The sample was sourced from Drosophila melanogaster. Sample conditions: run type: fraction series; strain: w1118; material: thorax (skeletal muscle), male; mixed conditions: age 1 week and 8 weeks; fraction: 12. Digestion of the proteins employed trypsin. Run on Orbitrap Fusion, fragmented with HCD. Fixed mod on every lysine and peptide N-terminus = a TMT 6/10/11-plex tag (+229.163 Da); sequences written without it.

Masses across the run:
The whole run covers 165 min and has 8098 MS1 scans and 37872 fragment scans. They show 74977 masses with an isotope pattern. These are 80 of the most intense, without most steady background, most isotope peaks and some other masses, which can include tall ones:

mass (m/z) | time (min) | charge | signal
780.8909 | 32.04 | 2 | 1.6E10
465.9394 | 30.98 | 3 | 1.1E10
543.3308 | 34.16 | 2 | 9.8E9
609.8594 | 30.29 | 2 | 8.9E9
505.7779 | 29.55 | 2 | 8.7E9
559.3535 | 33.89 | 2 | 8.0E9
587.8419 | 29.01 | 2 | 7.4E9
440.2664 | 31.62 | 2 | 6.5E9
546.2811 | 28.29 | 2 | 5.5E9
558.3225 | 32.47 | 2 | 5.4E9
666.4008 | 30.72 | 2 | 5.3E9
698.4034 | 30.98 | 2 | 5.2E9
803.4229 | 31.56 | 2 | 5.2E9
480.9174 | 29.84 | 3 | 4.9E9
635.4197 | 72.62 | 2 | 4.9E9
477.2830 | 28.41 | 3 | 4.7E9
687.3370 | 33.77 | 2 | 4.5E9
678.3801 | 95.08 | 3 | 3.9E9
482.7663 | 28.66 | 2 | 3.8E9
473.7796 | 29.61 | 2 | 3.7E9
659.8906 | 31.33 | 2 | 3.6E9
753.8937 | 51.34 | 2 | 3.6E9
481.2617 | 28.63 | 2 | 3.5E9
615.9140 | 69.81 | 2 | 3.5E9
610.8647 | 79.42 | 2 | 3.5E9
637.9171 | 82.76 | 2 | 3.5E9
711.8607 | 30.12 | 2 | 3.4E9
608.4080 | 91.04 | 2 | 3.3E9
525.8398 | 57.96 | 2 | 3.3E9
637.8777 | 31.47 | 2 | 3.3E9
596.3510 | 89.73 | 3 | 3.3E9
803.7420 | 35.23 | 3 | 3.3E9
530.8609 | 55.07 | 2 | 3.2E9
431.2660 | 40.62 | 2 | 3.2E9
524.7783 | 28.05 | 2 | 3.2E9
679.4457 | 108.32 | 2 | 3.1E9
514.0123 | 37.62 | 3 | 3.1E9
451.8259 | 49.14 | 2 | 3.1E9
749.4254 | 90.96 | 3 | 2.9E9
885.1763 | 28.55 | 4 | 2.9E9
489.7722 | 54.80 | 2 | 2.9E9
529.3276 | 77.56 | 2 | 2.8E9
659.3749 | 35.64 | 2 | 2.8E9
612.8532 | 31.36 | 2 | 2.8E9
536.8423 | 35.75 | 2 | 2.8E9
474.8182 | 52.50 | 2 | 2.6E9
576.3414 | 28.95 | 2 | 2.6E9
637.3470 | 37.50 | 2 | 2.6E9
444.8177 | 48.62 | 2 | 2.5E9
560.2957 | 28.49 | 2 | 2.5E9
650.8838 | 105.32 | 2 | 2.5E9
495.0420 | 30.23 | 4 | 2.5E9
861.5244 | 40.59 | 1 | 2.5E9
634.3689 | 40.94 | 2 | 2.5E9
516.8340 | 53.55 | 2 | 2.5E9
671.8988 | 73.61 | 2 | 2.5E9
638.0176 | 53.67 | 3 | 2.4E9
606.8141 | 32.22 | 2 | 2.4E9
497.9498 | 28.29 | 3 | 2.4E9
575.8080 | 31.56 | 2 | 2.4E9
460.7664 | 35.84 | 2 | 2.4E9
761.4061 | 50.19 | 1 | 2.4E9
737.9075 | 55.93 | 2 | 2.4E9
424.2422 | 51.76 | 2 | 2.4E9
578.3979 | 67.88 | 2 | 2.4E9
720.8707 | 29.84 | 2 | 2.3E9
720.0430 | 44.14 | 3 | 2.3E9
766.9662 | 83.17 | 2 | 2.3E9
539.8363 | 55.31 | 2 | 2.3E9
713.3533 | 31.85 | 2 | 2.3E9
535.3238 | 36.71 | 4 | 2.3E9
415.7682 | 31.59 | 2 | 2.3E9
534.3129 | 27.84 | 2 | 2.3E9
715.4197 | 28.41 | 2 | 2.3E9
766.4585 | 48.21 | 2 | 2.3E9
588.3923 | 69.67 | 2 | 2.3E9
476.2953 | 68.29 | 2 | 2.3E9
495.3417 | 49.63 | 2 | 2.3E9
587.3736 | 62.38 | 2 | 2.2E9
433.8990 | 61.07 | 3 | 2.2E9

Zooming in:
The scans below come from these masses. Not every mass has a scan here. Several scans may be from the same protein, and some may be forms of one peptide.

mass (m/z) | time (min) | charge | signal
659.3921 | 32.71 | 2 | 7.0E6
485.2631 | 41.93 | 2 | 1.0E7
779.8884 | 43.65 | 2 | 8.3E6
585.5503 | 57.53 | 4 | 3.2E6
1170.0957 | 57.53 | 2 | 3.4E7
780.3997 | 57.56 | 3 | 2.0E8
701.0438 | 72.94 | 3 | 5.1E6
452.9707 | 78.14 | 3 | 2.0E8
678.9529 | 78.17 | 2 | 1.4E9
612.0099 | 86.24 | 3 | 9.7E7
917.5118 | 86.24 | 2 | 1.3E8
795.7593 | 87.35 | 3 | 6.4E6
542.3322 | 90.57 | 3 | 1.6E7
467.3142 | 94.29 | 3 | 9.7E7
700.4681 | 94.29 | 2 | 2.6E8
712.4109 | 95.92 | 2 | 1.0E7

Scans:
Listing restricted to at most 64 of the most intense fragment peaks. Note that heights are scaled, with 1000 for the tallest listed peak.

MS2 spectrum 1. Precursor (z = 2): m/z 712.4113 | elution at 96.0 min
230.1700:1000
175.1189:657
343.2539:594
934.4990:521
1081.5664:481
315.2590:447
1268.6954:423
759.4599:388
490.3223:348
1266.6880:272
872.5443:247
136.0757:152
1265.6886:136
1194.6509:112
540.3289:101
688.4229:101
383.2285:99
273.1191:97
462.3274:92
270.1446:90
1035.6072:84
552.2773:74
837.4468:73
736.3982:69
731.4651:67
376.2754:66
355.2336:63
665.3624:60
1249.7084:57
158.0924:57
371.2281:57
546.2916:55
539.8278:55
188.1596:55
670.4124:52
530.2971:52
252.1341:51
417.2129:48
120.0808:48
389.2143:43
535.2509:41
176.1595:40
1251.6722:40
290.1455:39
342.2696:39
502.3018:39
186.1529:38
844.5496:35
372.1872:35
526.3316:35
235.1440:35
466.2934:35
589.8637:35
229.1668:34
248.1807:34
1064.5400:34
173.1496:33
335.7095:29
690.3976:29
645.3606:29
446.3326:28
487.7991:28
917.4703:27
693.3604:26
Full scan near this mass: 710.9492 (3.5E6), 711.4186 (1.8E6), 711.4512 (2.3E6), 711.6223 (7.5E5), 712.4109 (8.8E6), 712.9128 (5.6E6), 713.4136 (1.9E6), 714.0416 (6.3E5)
First choice: IFPTAIYVDR (0.99)
Labelled peaks:
230.1700,cleaved tag
175.1189,y1
343.2539,b1
934.4990,y8
1081.5664,y9
315.2590,a1
759.4599,b5
490.3223,b2
872.5443,b6
136.0757,imm. Y
688.4229,b4
383.2285,int PTAI
273.1191,y2-NH3
462.3274,a2
270.1446,int PTA
1035.6072,b7
552.2773,y4
837.4468,y7
736.3982,y6
731.4651,a5
665.3624,y5
1249.7084,b9
158.0924,y1-NH3
546.2916,int PTAIY
670.4124,b4-H2O
252.1341,int PTA-H2O
417.2129,int FPTA
120.0808,imm. F
389.2143,y3
535.2509,y4-NH3
290.1455,y2
844.5496,a6
372.1872,y3-NH3
1064.5400,y9-NH3
645.3606,int PTAIYV
917.4703,y8-NH3

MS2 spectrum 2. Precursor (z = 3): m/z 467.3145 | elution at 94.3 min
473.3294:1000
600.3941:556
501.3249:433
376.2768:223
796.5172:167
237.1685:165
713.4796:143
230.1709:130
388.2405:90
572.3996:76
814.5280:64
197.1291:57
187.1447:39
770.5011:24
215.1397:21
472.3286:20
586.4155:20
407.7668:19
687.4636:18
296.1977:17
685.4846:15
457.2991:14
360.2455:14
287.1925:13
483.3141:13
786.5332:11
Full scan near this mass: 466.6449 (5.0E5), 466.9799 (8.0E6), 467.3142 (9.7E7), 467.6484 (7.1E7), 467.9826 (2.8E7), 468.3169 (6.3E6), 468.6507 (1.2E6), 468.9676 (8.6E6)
First choice: GTLVITIPK (0.99)
Labelled peaks:
473.3294,y2
600.3941,b4
501.3249,b3
376.2768,y1
796.5172,b6-H2O
237.1685,y2++
713.4796,b5
230.1709,cleaved tag
388.2405,b2
572.3996,a4
814.5280,b6
197.1291,int TL-H2O
187.1447,int TL-CO
215.1397,int TL
586.4155,y3
687.4636,y4
685.4846,a5
360.2455,a2
287.1925,b1
483.3141,b3-H2O
786.5332,a6

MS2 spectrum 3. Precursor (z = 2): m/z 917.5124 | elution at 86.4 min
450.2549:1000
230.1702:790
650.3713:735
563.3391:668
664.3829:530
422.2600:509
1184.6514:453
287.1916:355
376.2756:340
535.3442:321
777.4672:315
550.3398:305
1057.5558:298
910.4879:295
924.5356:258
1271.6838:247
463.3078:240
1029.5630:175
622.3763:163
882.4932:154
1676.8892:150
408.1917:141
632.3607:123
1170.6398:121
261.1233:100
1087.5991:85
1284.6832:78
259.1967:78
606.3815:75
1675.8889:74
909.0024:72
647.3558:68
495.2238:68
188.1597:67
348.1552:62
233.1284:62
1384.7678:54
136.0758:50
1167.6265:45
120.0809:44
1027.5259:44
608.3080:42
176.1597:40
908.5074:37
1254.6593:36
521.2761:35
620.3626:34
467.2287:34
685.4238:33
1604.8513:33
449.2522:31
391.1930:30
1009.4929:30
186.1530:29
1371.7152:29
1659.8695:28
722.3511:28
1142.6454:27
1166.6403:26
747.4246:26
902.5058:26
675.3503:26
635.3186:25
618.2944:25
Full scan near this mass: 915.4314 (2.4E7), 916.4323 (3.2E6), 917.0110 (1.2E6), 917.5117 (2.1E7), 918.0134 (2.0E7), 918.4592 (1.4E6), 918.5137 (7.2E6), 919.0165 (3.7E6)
First choice: GYISPYFINSSK (0.99)
Labelled peaks:
450.2549,b2
230.1702,cleaved tag
650.3713,b4
563.3391,b3
664.3829,y4
422.2600,a2
1184.6514,y8
287.1916,b1
376.2756,y1
535.3442,a3
777.4672,y5
550.3398,y3
1057.5558,b7
910.4879,b6
924.5356,y6
1271.6838,y9
463.3078,y2
1029.5630,a7
622.3763,a4
882.4932,a6
408.1917,int PYF
632.3607,b4-H2O
1170.6398,b8
261.1233,int PY
1087.5991,y7
1284.6832,b9
259.1967,a1
909.0024,p-NH3++
647.3558,y4-NH3
495.2238,int SPYF
348.1552,int SPY
233.1284,int PY-CO
1384.7678,y10
136.0758,imm. Y
1167.6265,y8-NH3
120.0809,imm. F
908.5074,p-H2O++
1254.6593,y9-NH3
521.2761,int PYFI
1371.7152,b10
722.3511,int PYFINS
1142.6454,a8
1166.6403,y8-H2O
747.4246,b5
635.3186,int PYFIN

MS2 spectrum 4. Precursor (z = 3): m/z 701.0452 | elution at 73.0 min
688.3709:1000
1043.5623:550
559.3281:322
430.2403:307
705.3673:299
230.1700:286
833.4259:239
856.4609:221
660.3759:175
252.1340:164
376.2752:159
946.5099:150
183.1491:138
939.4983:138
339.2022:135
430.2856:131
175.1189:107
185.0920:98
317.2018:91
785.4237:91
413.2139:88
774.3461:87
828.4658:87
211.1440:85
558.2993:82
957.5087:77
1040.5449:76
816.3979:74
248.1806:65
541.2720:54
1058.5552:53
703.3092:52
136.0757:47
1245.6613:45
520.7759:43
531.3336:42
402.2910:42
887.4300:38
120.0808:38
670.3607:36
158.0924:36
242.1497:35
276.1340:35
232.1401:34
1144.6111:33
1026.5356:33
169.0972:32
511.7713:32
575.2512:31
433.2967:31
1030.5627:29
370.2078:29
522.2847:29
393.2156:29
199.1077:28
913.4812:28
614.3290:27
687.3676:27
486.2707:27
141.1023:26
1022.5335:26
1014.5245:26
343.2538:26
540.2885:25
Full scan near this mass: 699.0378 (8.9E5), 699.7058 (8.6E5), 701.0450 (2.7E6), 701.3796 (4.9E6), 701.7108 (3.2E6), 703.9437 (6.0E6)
First choice: SIEEPATTPLQFQPTGR (0.99)
Labelled peaks:
688.3709,b4
1043.5623,y9
559.3281,b3
430.2403,y4
705.3673,y6
230.1700,cleaved tag
833.4259,y7
856.4609,b6
660.3759,a4
946.5099,y8
183.1491,int PL-CO
939.4983,b7-H2O
339.2022,int PLQ
430.2856,b2
175.1189,y1
317.2018,b1
785.4237,b5
413.2139,y4-NH3
828.4658,a6
211.1440,int PL
558.2993,y5
957.5087,b7
1040.5449,b8-H2O
816.3979,y7-NH3
541.2720,y5-NH3
1058.5552,b8
1245.6613,y11
531.3336,a3
402.2910,a2
120.0808,imm. F
670.3607,b4-H2O
158.0924,y1-NH3
242.1497,int LQ
276.1340,int QF
232.1401,y2
1144.6111,y10
1026.5356,y9-NH3
169.0972,int PA
1030.5627,a8
522.2847,y9++
199.1077,int TP
614.3290,y11-H2O++
486.2707,int PLQF
141.1023,int PA-CO
540.2885,y5-H2O

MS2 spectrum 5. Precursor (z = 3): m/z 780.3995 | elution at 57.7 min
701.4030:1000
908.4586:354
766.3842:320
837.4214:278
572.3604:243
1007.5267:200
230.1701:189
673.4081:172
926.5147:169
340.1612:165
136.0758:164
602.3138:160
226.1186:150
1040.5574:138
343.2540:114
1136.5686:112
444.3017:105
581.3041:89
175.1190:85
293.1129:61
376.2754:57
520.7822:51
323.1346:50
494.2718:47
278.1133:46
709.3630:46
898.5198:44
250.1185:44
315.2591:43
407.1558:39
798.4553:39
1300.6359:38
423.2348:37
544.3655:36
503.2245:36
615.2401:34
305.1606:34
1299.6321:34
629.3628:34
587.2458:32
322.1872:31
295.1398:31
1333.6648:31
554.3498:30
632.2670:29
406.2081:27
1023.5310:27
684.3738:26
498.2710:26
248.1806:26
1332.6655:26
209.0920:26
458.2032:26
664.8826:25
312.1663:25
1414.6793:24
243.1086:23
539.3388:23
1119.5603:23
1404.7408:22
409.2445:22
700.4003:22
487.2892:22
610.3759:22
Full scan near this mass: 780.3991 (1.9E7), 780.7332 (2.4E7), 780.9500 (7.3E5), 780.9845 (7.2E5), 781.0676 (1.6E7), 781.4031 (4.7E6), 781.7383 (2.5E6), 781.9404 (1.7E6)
First choice: ITQEPQNYEVAAGQSATFR (0.99)
Labelled peaks:
701.4030,b4
908.4586,y9
766.3842,y7
837.4214,y8
572.3604,b3
1007.5267,y10
230.1701,cleaved tag
673.4081,a4
926.5147,b6
340.1612,int PQN
136.0758,imm. Y
226.1186,int PQ
1040.5574,b7
343.2540,b1
1136.5686,y11
444.3017,b2
581.3041,y5
175.1190,y1
293.1129,int YE
494.2718,y4
278.1133,int NY
709.3630,y6
898.5198,a6
250.1185,int NY-CO
315.2591,a1
407.1558,int NYE
798.4553,b5
1300.6359,y12 iso1
423.2348,y3
544.3655,a3
503.2245,int PQNY
305.1606,y2-NH3
1299.6321,y12
322.1872,y2
1333.6648,b9 iso1
554.3498,b3-H2O
632.2670,int PQNYE
406.2081,y3-NH3
1023.5310,b7-NH3
684.3738,b4-NH3
1332.6655,b9
243.1086,int QN

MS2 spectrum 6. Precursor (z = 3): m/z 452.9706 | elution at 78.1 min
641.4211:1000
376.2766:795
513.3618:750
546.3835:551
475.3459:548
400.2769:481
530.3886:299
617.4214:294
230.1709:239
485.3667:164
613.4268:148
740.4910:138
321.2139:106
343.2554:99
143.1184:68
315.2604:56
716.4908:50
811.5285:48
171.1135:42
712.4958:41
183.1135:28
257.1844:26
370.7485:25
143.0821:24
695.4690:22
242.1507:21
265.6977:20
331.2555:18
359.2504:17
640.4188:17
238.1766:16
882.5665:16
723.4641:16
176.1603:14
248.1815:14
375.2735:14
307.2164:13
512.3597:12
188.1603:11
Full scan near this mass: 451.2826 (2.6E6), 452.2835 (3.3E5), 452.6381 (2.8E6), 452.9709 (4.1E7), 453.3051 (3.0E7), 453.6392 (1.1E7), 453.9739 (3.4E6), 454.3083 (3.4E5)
First choice: IGLQVAAVK (0.99)
Labelled peaks:
641.4211,b4
376.2766,y1
513.3618,b3
546.3835,y3
475.3459,y2
400.2769,b2
617.4214,y4
230.1709,cleaved tag
485.3667,a3
613.4268,a4
740.4910,b5
343.2554,b1
143.1184,int GL-CO
315.2604,a1
716.4908,y5
811.5285,b6
171.1135,int GL
712.4958,a5
143.0821,int AA
242.1507,int LQ
359.2504,y1-NH3
238.1766,y2++
882.5665,b7
723.4641,b5-NH3

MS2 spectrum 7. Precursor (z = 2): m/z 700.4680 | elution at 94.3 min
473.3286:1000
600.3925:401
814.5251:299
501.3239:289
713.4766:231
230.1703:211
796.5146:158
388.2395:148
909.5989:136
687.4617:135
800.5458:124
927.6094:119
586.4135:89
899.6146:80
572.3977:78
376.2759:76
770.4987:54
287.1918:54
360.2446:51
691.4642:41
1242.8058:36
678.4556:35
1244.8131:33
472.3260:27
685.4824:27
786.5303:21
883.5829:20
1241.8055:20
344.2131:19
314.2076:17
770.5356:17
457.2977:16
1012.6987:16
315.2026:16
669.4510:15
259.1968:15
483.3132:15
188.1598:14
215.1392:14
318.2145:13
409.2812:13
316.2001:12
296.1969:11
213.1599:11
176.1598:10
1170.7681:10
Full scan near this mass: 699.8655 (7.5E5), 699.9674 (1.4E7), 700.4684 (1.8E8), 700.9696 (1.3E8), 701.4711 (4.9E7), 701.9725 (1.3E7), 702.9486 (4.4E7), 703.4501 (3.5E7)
The same neutral mass as scan 2, at another charge and at about the same time. Recurring here: that scan's b3, b4, b5, b6, y1, y2, y3 and y4.
First choice: GTLVITIPK (0.99)
Labelled peaks:
473.3286,y2
600.3925,b4
814.5251,b6
501.3239,b3
713.4766,b5
230.1703,cleaved tag
796.5146,b6-H2O
388.2395,b2
909.5989,b7-H2O
687.4617,y4
800.5458,y5
927.6094,b7
586.4135,y3
899.6146,y6
572.3977,a4
376.2759,y1
287.1918,b1
360.2446,a2
691.4642,p-H2O++
685.4824,a5
786.5303,a6
314.2076,int TLV
1012.6987,y7
669.4510,y4-H2O
259.1968,a1
483.3132,b3-H2O
215.1392,int TL
296.1969,int TLV-H2O
213.1599,int LV

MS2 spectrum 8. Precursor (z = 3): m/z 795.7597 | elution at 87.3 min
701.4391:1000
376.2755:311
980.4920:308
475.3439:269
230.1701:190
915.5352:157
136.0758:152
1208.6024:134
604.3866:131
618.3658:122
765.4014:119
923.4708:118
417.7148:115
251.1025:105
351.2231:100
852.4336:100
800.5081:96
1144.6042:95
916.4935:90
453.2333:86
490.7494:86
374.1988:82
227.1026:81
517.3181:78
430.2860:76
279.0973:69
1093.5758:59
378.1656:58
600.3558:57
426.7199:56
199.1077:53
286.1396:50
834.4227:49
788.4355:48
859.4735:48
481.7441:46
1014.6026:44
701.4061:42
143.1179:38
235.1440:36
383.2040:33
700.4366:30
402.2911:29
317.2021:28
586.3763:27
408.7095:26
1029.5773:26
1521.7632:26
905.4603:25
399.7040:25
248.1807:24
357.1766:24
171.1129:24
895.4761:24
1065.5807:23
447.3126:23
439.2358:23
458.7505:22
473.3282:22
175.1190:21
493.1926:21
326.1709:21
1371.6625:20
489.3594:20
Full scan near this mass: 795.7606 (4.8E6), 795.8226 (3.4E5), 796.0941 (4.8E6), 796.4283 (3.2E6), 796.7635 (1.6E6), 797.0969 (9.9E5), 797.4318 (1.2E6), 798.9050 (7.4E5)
First choice: SISTM[Oxidation]SAGIDYVDVPEVK (0.99)
Labelled peaks:
701.4391,y4
376.2755,y1
980.4920,b8
475.3439,y2
230.1701,cleaved tag
915.5352,y6
136.0758,imm. Y
1208.6024,b10
604.3866,y3
618.3658,b4
765.4014,b5
923.4708,b7
251.1025,int DY-CO
351.2231,y4++
852.4336,b6
800.5081,y5
1144.6042,b10-CH4SO
916.4935,b8-CH4SO
227.1026,int PE
517.3181,b3
430.2860,b2
279.0973,int DY
1093.5758,b9
378.1656,int DYV
600.3558,b4-H2O
199.1077,int PE-CO
286.1396,int GID
834.4227,b6-H2O
788.4355,b6-CH4SO
859.4735,b7-CH4SO
1014.6026,y7
701.4061,b5-CH4SO
143.1179,int GI-CO
402.2911,a2
317.2021,b1
586.3763,y3-H2O
1029.5773,b9-CH4SO
1521.7632,b13-CH4SO
905.4603,b7-H2O
357.1766,int AGID
171.1129,int GI
895.4761,a7
1065.5807,a9
493.1926,int DYVD
326.1709,int VPE
1371.6625,b11

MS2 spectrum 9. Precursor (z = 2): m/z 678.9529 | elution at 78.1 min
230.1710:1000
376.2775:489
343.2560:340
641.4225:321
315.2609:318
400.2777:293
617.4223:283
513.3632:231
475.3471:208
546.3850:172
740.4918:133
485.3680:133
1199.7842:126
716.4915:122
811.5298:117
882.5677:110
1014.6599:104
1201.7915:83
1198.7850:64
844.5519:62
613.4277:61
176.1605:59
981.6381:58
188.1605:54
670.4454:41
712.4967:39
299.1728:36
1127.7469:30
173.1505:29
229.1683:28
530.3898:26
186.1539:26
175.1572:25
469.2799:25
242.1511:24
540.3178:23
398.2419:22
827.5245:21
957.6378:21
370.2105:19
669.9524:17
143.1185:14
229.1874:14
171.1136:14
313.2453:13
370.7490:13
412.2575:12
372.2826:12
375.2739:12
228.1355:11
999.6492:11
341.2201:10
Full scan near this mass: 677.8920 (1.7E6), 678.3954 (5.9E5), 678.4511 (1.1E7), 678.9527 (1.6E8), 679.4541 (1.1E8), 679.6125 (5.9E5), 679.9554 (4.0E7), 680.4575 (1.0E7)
Same neutral mass as scan 6, at another charge and at about the same time. Recurring here: that scan's b5, b6, b7, y1, y2, y3, y4 and y5.
First choice: IGLQVAAVK (0.99)
Labelled peaks:
230.1710,cleaved tag
376.2775,y1
343.2560,b1
641.4225,b4
315.2609,a1
400.2777,b2
617.4223,y4
513.3632,b3
475.3471,y2
546.3850,y3
740.4918,b5
485.3680,a3
716.4915,y5
811.5298,b6
882.5677,b7
1014.6599,y8
844.5519,y6
613.4277,a4
981.6381,b8
670.4454,p-NH3++
712.4967,a5
299.1728,int GLQ
242.1511,int LQ
398.2419,int GLQV
827.5245,y6-NH3
957.6378,y7
370.2105,int QVAA
669.9524,p-H2O++
143.1185,int GL-CO
171.1136,int GL
412.2575,int LQVA
372.2826,a2
228.1355,int QV
341.2201,int LQV

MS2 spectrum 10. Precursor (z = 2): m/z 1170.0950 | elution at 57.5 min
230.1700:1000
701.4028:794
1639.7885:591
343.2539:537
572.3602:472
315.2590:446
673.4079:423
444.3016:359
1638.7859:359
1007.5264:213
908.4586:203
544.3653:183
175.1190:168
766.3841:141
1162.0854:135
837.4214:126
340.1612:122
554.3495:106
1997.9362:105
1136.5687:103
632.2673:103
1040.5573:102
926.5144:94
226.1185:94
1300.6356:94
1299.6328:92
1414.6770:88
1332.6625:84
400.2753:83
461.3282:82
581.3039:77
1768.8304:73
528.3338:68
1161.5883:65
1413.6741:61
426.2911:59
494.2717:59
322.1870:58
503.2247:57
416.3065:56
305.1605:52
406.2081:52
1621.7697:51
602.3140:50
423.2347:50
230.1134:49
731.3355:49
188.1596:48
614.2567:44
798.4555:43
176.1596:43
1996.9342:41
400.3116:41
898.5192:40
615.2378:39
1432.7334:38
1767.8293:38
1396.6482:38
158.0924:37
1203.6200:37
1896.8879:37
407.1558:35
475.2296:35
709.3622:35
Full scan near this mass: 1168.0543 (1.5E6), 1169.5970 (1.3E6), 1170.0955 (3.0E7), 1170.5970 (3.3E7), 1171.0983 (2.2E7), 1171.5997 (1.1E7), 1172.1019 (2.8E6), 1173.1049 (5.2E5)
The same neutral mass as scan 5, in a different charge state and at about the same time. The peaks in common include scan 5's y5, y6, y7, y8, y9, y10, y11 and y12.
First choice: ITQEPQNYEVAAGQSATFR (0.99)
Labelled peaks:
230.1700,cleaved tag
701.4028,b4
1639.7885,y15 iso1
343.2539,b1
572.3602,b3
315.2590,a1
673.4079,a4
444.3016,b2
1638.7859,y15
1007.5264,y10
908.4586,y9
544.3653,a3
175.1190,y1
766.3841,y7
1162.0854,p-NH3++ iso1
837.4214,y8
340.1612,int PQN
554.3495,b3-H2O
1136.5687,y11
632.2673,int PQNYE
1040.5573,b7
926.5144,b6
226.1185,int PQ
1300.6356,y12 iso1
1299.6328,y12
1414.6770,y13 iso1
1332.6625,b9
581.3039,y5
1768.8304,y16 iso1
1161.5883,p-NH3++
1413.6741,y13
426.2911,b2-H2O
494.2717,y4
322.1870,y2
503.2247,int PQNY
416.3065,a2
305.1605,y2-NH3
406.2081,y3-NH3
1621.7697,y15-NH3
423.2347,y3
230.1134,int TQ
731.3355,int PQNYEV
798.4555,b5
1996.9342,y18
898.5192,a6
1767.8293,y16
1396.6482,y13-NH3
158.0924,y1-NH3
1203.6200,b8
407.1558,int NYE
709.3622,y6

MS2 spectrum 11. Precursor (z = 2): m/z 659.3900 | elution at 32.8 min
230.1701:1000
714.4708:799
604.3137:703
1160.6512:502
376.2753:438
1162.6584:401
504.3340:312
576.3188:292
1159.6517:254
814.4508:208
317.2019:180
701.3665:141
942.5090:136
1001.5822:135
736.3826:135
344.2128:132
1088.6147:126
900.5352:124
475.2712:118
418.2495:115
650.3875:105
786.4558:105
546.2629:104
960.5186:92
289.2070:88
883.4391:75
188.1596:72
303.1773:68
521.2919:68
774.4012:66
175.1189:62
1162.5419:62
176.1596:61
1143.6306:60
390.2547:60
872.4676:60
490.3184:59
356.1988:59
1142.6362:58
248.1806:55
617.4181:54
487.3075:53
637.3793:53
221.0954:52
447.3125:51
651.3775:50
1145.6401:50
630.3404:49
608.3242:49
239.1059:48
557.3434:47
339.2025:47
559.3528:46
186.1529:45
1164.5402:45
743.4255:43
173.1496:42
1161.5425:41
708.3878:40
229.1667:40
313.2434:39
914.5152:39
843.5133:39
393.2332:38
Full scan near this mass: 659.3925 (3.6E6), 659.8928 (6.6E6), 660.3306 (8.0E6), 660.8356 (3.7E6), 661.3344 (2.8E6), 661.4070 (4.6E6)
First choice: STGEPIQK (0.99)
Labelled peaks:
230.1701,cleaved tag
714.4708,y4
604.3137,b4
376.2753,y1
504.3340,y2
576.3188,a4
814.4508,b6
317.2019,b1
701.3665,b5
942.5090,b7
1001.5822,y7
900.5352,y6
475.2712,b3
418.2495,b2
650.3875,p-H2O++
786.4558,a6
289.2070,a1
390.2547,a2
617.4181,y3
487.3075,y2-NH3
339.2025,int PIQ
914.5152,a7
843.5133,y5

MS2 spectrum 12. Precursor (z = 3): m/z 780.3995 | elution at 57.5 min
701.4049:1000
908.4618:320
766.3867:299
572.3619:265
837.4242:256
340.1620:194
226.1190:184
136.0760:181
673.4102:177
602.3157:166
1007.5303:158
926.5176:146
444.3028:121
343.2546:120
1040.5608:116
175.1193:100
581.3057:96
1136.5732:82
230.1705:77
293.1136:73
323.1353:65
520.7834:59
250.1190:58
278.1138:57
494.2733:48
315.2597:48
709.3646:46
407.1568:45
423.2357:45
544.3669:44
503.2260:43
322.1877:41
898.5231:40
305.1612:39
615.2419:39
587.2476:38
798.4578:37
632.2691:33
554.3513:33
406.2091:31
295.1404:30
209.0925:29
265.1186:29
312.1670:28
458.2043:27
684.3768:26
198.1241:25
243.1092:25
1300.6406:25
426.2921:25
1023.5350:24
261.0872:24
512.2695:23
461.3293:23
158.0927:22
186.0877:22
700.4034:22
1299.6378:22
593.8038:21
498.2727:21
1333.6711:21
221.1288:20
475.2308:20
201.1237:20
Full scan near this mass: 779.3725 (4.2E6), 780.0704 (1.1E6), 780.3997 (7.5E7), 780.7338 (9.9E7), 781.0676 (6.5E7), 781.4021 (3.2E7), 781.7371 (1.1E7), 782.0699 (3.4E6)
The same precursor as scan 5 and at about the same time. Recurring here: scan 5's y5, y6, y7, y8, y9, y10, y11 and y12.
First choice: ITQEPQNYEVAAGQSATFR (0.99)
Labelled peaks:
701.4049,b4
908.4618,y9
766.3867,y7
572.3619,b3
837.4242,y8
340.1620,int PQN
226.1190,int PQ
136.0760,imm. Y
673.4102,a4
1007.5303,y10
926.5176,b6
444.3028,b2
343.2546,b1
1040.5608,b7
175.1193,y1
581.3057,y5
1136.5732,y11
230.1705,cleaved tag
293.1136,int YE
250.1190,int NY-CO
278.1138,int NY
494.2733,y4
315.2597,a1
709.3646,y6
407.1568,int NYE
423.2357,y3
544.3669,a3
503.2260,int PQNY
322.1877,y2
898.5231,a6
305.1612,y2-NH3
798.4578,b5
632.2691,int PQNYE
554.3513,b3-H2O
406.2091,y3-NH3
265.1186,int YE-CO
684.3768,b4-NH3
198.1241,int PQ-CO
243.1092,int QN
1300.6406,y12 iso1
426.2921,b2-H2O
1023.5350,b7-NH3
158.0927,y1-NH3
186.0877,int GQ
1299.6378,y12

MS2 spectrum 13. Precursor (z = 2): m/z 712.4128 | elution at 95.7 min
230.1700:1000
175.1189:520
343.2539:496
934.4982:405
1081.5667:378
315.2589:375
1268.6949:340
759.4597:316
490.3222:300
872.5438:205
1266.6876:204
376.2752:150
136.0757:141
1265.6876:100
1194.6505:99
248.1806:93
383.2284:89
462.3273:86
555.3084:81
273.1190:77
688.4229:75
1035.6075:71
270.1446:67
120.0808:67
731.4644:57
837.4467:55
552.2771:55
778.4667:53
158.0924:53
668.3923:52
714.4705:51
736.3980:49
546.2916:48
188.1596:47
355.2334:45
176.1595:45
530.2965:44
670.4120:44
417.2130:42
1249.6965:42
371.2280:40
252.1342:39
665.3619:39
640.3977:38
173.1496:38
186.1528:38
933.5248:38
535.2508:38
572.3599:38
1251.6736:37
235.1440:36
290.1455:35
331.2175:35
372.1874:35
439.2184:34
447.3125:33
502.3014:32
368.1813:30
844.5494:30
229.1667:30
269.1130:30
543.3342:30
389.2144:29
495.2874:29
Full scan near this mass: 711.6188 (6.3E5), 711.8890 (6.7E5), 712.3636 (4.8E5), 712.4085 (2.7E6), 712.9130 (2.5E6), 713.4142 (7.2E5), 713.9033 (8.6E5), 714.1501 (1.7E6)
Same precursor as scan 1 and at about the same time. The peaks in common include scan 1's y2, y3, y4, y5, y6, y7, y8 and y9.
First choice: IFPTAIYVDR (0.99)
Labelled peaks:
230.1700,cleaved tag
175.1189,y1
343.2539,b1
934.4982,y8
1081.5667,y9
315.2589,a1
759.4597,b5
490.3222,b2
872.5438,b6
136.0757,imm. Y
383.2284,int PTAI
462.3273,a2
273.1190,y2-NH3
688.4229,b4
1035.6075,b7
270.1446,int PTA
120.0808,imm. F
731.4644,a5
837.4467,y7
552.2771,y4
158.0924,y1-NH3
736.3980,y6
546.2916,int PTAIY
670.4120,b4-H2O
417.2130,int FPTA
1249.6965,b9
252.1342,int PTA-H2O
665.3619,y5
535.2508,y4-NH3
290.1455,y2
372.1874,y3-NH3
844.5494,a6
389.2144,y3

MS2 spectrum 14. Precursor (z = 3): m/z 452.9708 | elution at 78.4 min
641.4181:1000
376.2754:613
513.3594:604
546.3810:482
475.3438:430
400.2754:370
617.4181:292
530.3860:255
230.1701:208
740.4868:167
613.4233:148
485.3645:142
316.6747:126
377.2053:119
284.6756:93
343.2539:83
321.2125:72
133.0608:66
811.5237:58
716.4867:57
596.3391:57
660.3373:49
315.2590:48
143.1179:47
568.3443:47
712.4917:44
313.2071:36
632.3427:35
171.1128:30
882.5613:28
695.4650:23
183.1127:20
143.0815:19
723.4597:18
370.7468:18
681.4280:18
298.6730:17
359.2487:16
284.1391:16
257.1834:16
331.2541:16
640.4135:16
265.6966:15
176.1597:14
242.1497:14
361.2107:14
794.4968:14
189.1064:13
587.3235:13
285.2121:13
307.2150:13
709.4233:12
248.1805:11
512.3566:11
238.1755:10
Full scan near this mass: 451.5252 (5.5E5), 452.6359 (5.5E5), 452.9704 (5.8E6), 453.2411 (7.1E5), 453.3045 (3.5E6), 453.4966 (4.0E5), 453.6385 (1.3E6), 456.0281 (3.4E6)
Same precursor as scan 6 and at about the same time. Shared peaks include that scan's b6, b7, y1, y2, y2++, y3, y4 and y5.
First choice: IGLQVAAVK (0.99)
Labelled peaks:
641.4181,b4
376.2754,y1
513.3594,b3
546.3810,y3
475.3438,y2
400.2754,b2
617.4181,y4
230.1701,cleaved tag
740.4868,b5
613.4233,a4
485.3645,a3
343.2539,b1
811.5237,b6
716.4867,y5
315.2590,a1
143.1179,int GL-CO
712.4917,a5
171.1128,int GL
882.5613,b7
143.0815,int AA
723.4597,b5-NH3
359.2487,y1-NH3
242.1497,int LQ
794.4968,b6-NH3
238.1755,y2++

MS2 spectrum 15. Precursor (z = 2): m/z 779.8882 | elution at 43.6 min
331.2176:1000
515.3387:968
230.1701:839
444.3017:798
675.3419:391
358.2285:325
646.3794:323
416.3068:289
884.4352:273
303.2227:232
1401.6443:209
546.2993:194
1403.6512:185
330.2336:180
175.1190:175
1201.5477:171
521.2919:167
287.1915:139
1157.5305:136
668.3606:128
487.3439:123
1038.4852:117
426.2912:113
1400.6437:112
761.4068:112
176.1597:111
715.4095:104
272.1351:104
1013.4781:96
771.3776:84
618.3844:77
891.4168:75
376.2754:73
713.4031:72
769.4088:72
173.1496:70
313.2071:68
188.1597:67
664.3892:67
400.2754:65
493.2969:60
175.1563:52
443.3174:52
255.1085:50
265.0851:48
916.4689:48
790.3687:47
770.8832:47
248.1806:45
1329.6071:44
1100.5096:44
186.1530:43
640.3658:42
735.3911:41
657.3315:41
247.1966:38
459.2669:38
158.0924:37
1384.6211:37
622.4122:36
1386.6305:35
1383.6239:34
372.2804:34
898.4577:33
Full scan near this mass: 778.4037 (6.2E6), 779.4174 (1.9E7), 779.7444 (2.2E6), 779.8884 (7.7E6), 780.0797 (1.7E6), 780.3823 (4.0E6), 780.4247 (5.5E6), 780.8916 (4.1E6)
First choice: QYFTDESGLNR (0.99)
Labelled peaks:
230.1701,cleaved tag
675.3419,y6
358.2285,b1
884.4352,b5
546.2993,y5
330.2336,a1
175.1190,y1
1201.5477,y10
521.2919,b2
1157.5305,b8
668.3606,b3
1038.4852,y9
272.1351,y2-NH3
1013.4781,b6
771.3776,p-NH3++
891.4168,y8
769.4088,b4
493.2969,a2
790.3687,y7
770.8832,p-H2O++
1100.5096,b7
640.3658,a3
657.3315,y6-H2O
459.2669,y4
158.0924,y1-NH3

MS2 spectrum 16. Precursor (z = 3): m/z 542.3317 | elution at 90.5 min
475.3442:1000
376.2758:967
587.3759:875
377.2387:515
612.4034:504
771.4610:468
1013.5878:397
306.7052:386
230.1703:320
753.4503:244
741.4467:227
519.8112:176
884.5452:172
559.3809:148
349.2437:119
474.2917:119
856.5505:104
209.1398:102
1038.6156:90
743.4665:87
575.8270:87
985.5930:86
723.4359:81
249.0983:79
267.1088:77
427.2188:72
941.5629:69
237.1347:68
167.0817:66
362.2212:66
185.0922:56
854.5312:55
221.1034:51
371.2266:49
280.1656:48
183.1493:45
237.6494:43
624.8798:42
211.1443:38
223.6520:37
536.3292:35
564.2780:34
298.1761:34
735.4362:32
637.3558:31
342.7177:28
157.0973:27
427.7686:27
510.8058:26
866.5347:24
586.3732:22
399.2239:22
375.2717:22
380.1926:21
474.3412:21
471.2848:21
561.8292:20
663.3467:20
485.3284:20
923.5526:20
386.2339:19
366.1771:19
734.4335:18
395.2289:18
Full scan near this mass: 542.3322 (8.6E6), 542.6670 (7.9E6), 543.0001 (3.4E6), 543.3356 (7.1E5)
First choice: FPLPSLEHVK (0.99)
Labelled peaks:
475.3442,y2
376.2758,y1
587.3759,b3
377.2387,b1
612.4034,y3
771.4610,b5
1013.5878,b7
306.7052,y3++
230.1703,cleaved tag
753.4503,b5-H2O
741.4467,y4
519.8112,y7++
884.5452,b6
559.3809,a3
349.2437,a1
474.2917,b2
856.5505,a6
209.1398,int HV-CO
1038.6156,y7
743.4665,a5
575.8270,b8++
985.5930,a7
723.4359,y4-H2O
249.0983,int EH-H2O
267.1088,int EH
427.2188,int PSLE
941.5629,y6
237.1347,int HV
167.0817,int PS-H2O
362.2212,y4-H2O++
185.0922,int PS
854.5312,y5
371.2266,y4++
280.1656,int LPS-H2O
183.1493,int PL-CO
624.8798,y9++
211.1443,int PL
536.3292,p-H2O+++
564.2780,int PSLEH
298.1761,int LPS
637.3558,int PLPSLE
157.0973,int PS-CO
427.7686,y5++
510.8058,y7-H2O++
866.5347,b6-H2O
380.1926,int LEH
471.2848,y6++
663.3467,int PSLEHV
923.5526,y6-H2O
366.1771,int EHV
395.2289,int PLPS

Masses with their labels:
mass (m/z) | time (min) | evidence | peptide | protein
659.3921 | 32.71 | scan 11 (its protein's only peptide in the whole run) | STGEPIQK | RhoGEF2 (rests on one peptide)
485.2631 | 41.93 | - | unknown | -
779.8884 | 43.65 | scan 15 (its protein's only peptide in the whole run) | QYFTDESGLNR | Septin4 (rests on one peptide)
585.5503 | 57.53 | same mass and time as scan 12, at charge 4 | ITQEPQNYEVAAGQSATFR | Nrg
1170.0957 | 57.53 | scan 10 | ITQEPQNYEVAAGQSATFR | Nrg
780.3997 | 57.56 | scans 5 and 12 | ITQEPQNYEVAAGQSATFR | Nrg
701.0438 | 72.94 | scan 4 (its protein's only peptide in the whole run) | SIEEPATTPLQFQPTGR | Pde11 (rests on one peptide)
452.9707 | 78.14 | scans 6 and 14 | IGLQVAAVK | Hsp60A
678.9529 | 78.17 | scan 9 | IGLQVAAVK | Hsp60A
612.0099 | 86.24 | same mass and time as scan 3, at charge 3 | GYISPYFINSSK | Hsp60A
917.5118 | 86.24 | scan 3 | GYISPYFINSSK | Hsp60A
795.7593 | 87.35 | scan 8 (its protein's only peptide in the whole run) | SISTM[Oxidation]SAGIDYVDVPEVK | Glyoxylate reductase/hydroxypyruvate reductase (C6TP73) (rests on one peptide)
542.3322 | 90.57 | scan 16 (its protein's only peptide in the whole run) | FPLPSLEHVK | mat1 (rests on one peptide)
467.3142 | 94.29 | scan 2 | GTLVITIPK | Nrg
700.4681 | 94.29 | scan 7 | GTLVITIPK | Nrg
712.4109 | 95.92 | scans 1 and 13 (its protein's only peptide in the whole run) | IFPTAIYVDR | LP23833p (Q9VBT6) (rests on one peptide)

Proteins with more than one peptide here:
- Scans 2, 5, 7, 10 and 12: 2 peptides of Neuroglian (Nrg, P20241). These scans cover residues 94-102 and 523-541 of its 1302 residues.
- Scans 3, 6, 9 and 14: 2 peptides of Heat shock protein 60A (Hsp60A, O02649). These scans cover residues 218-229 and 289-297 of its 573 residues.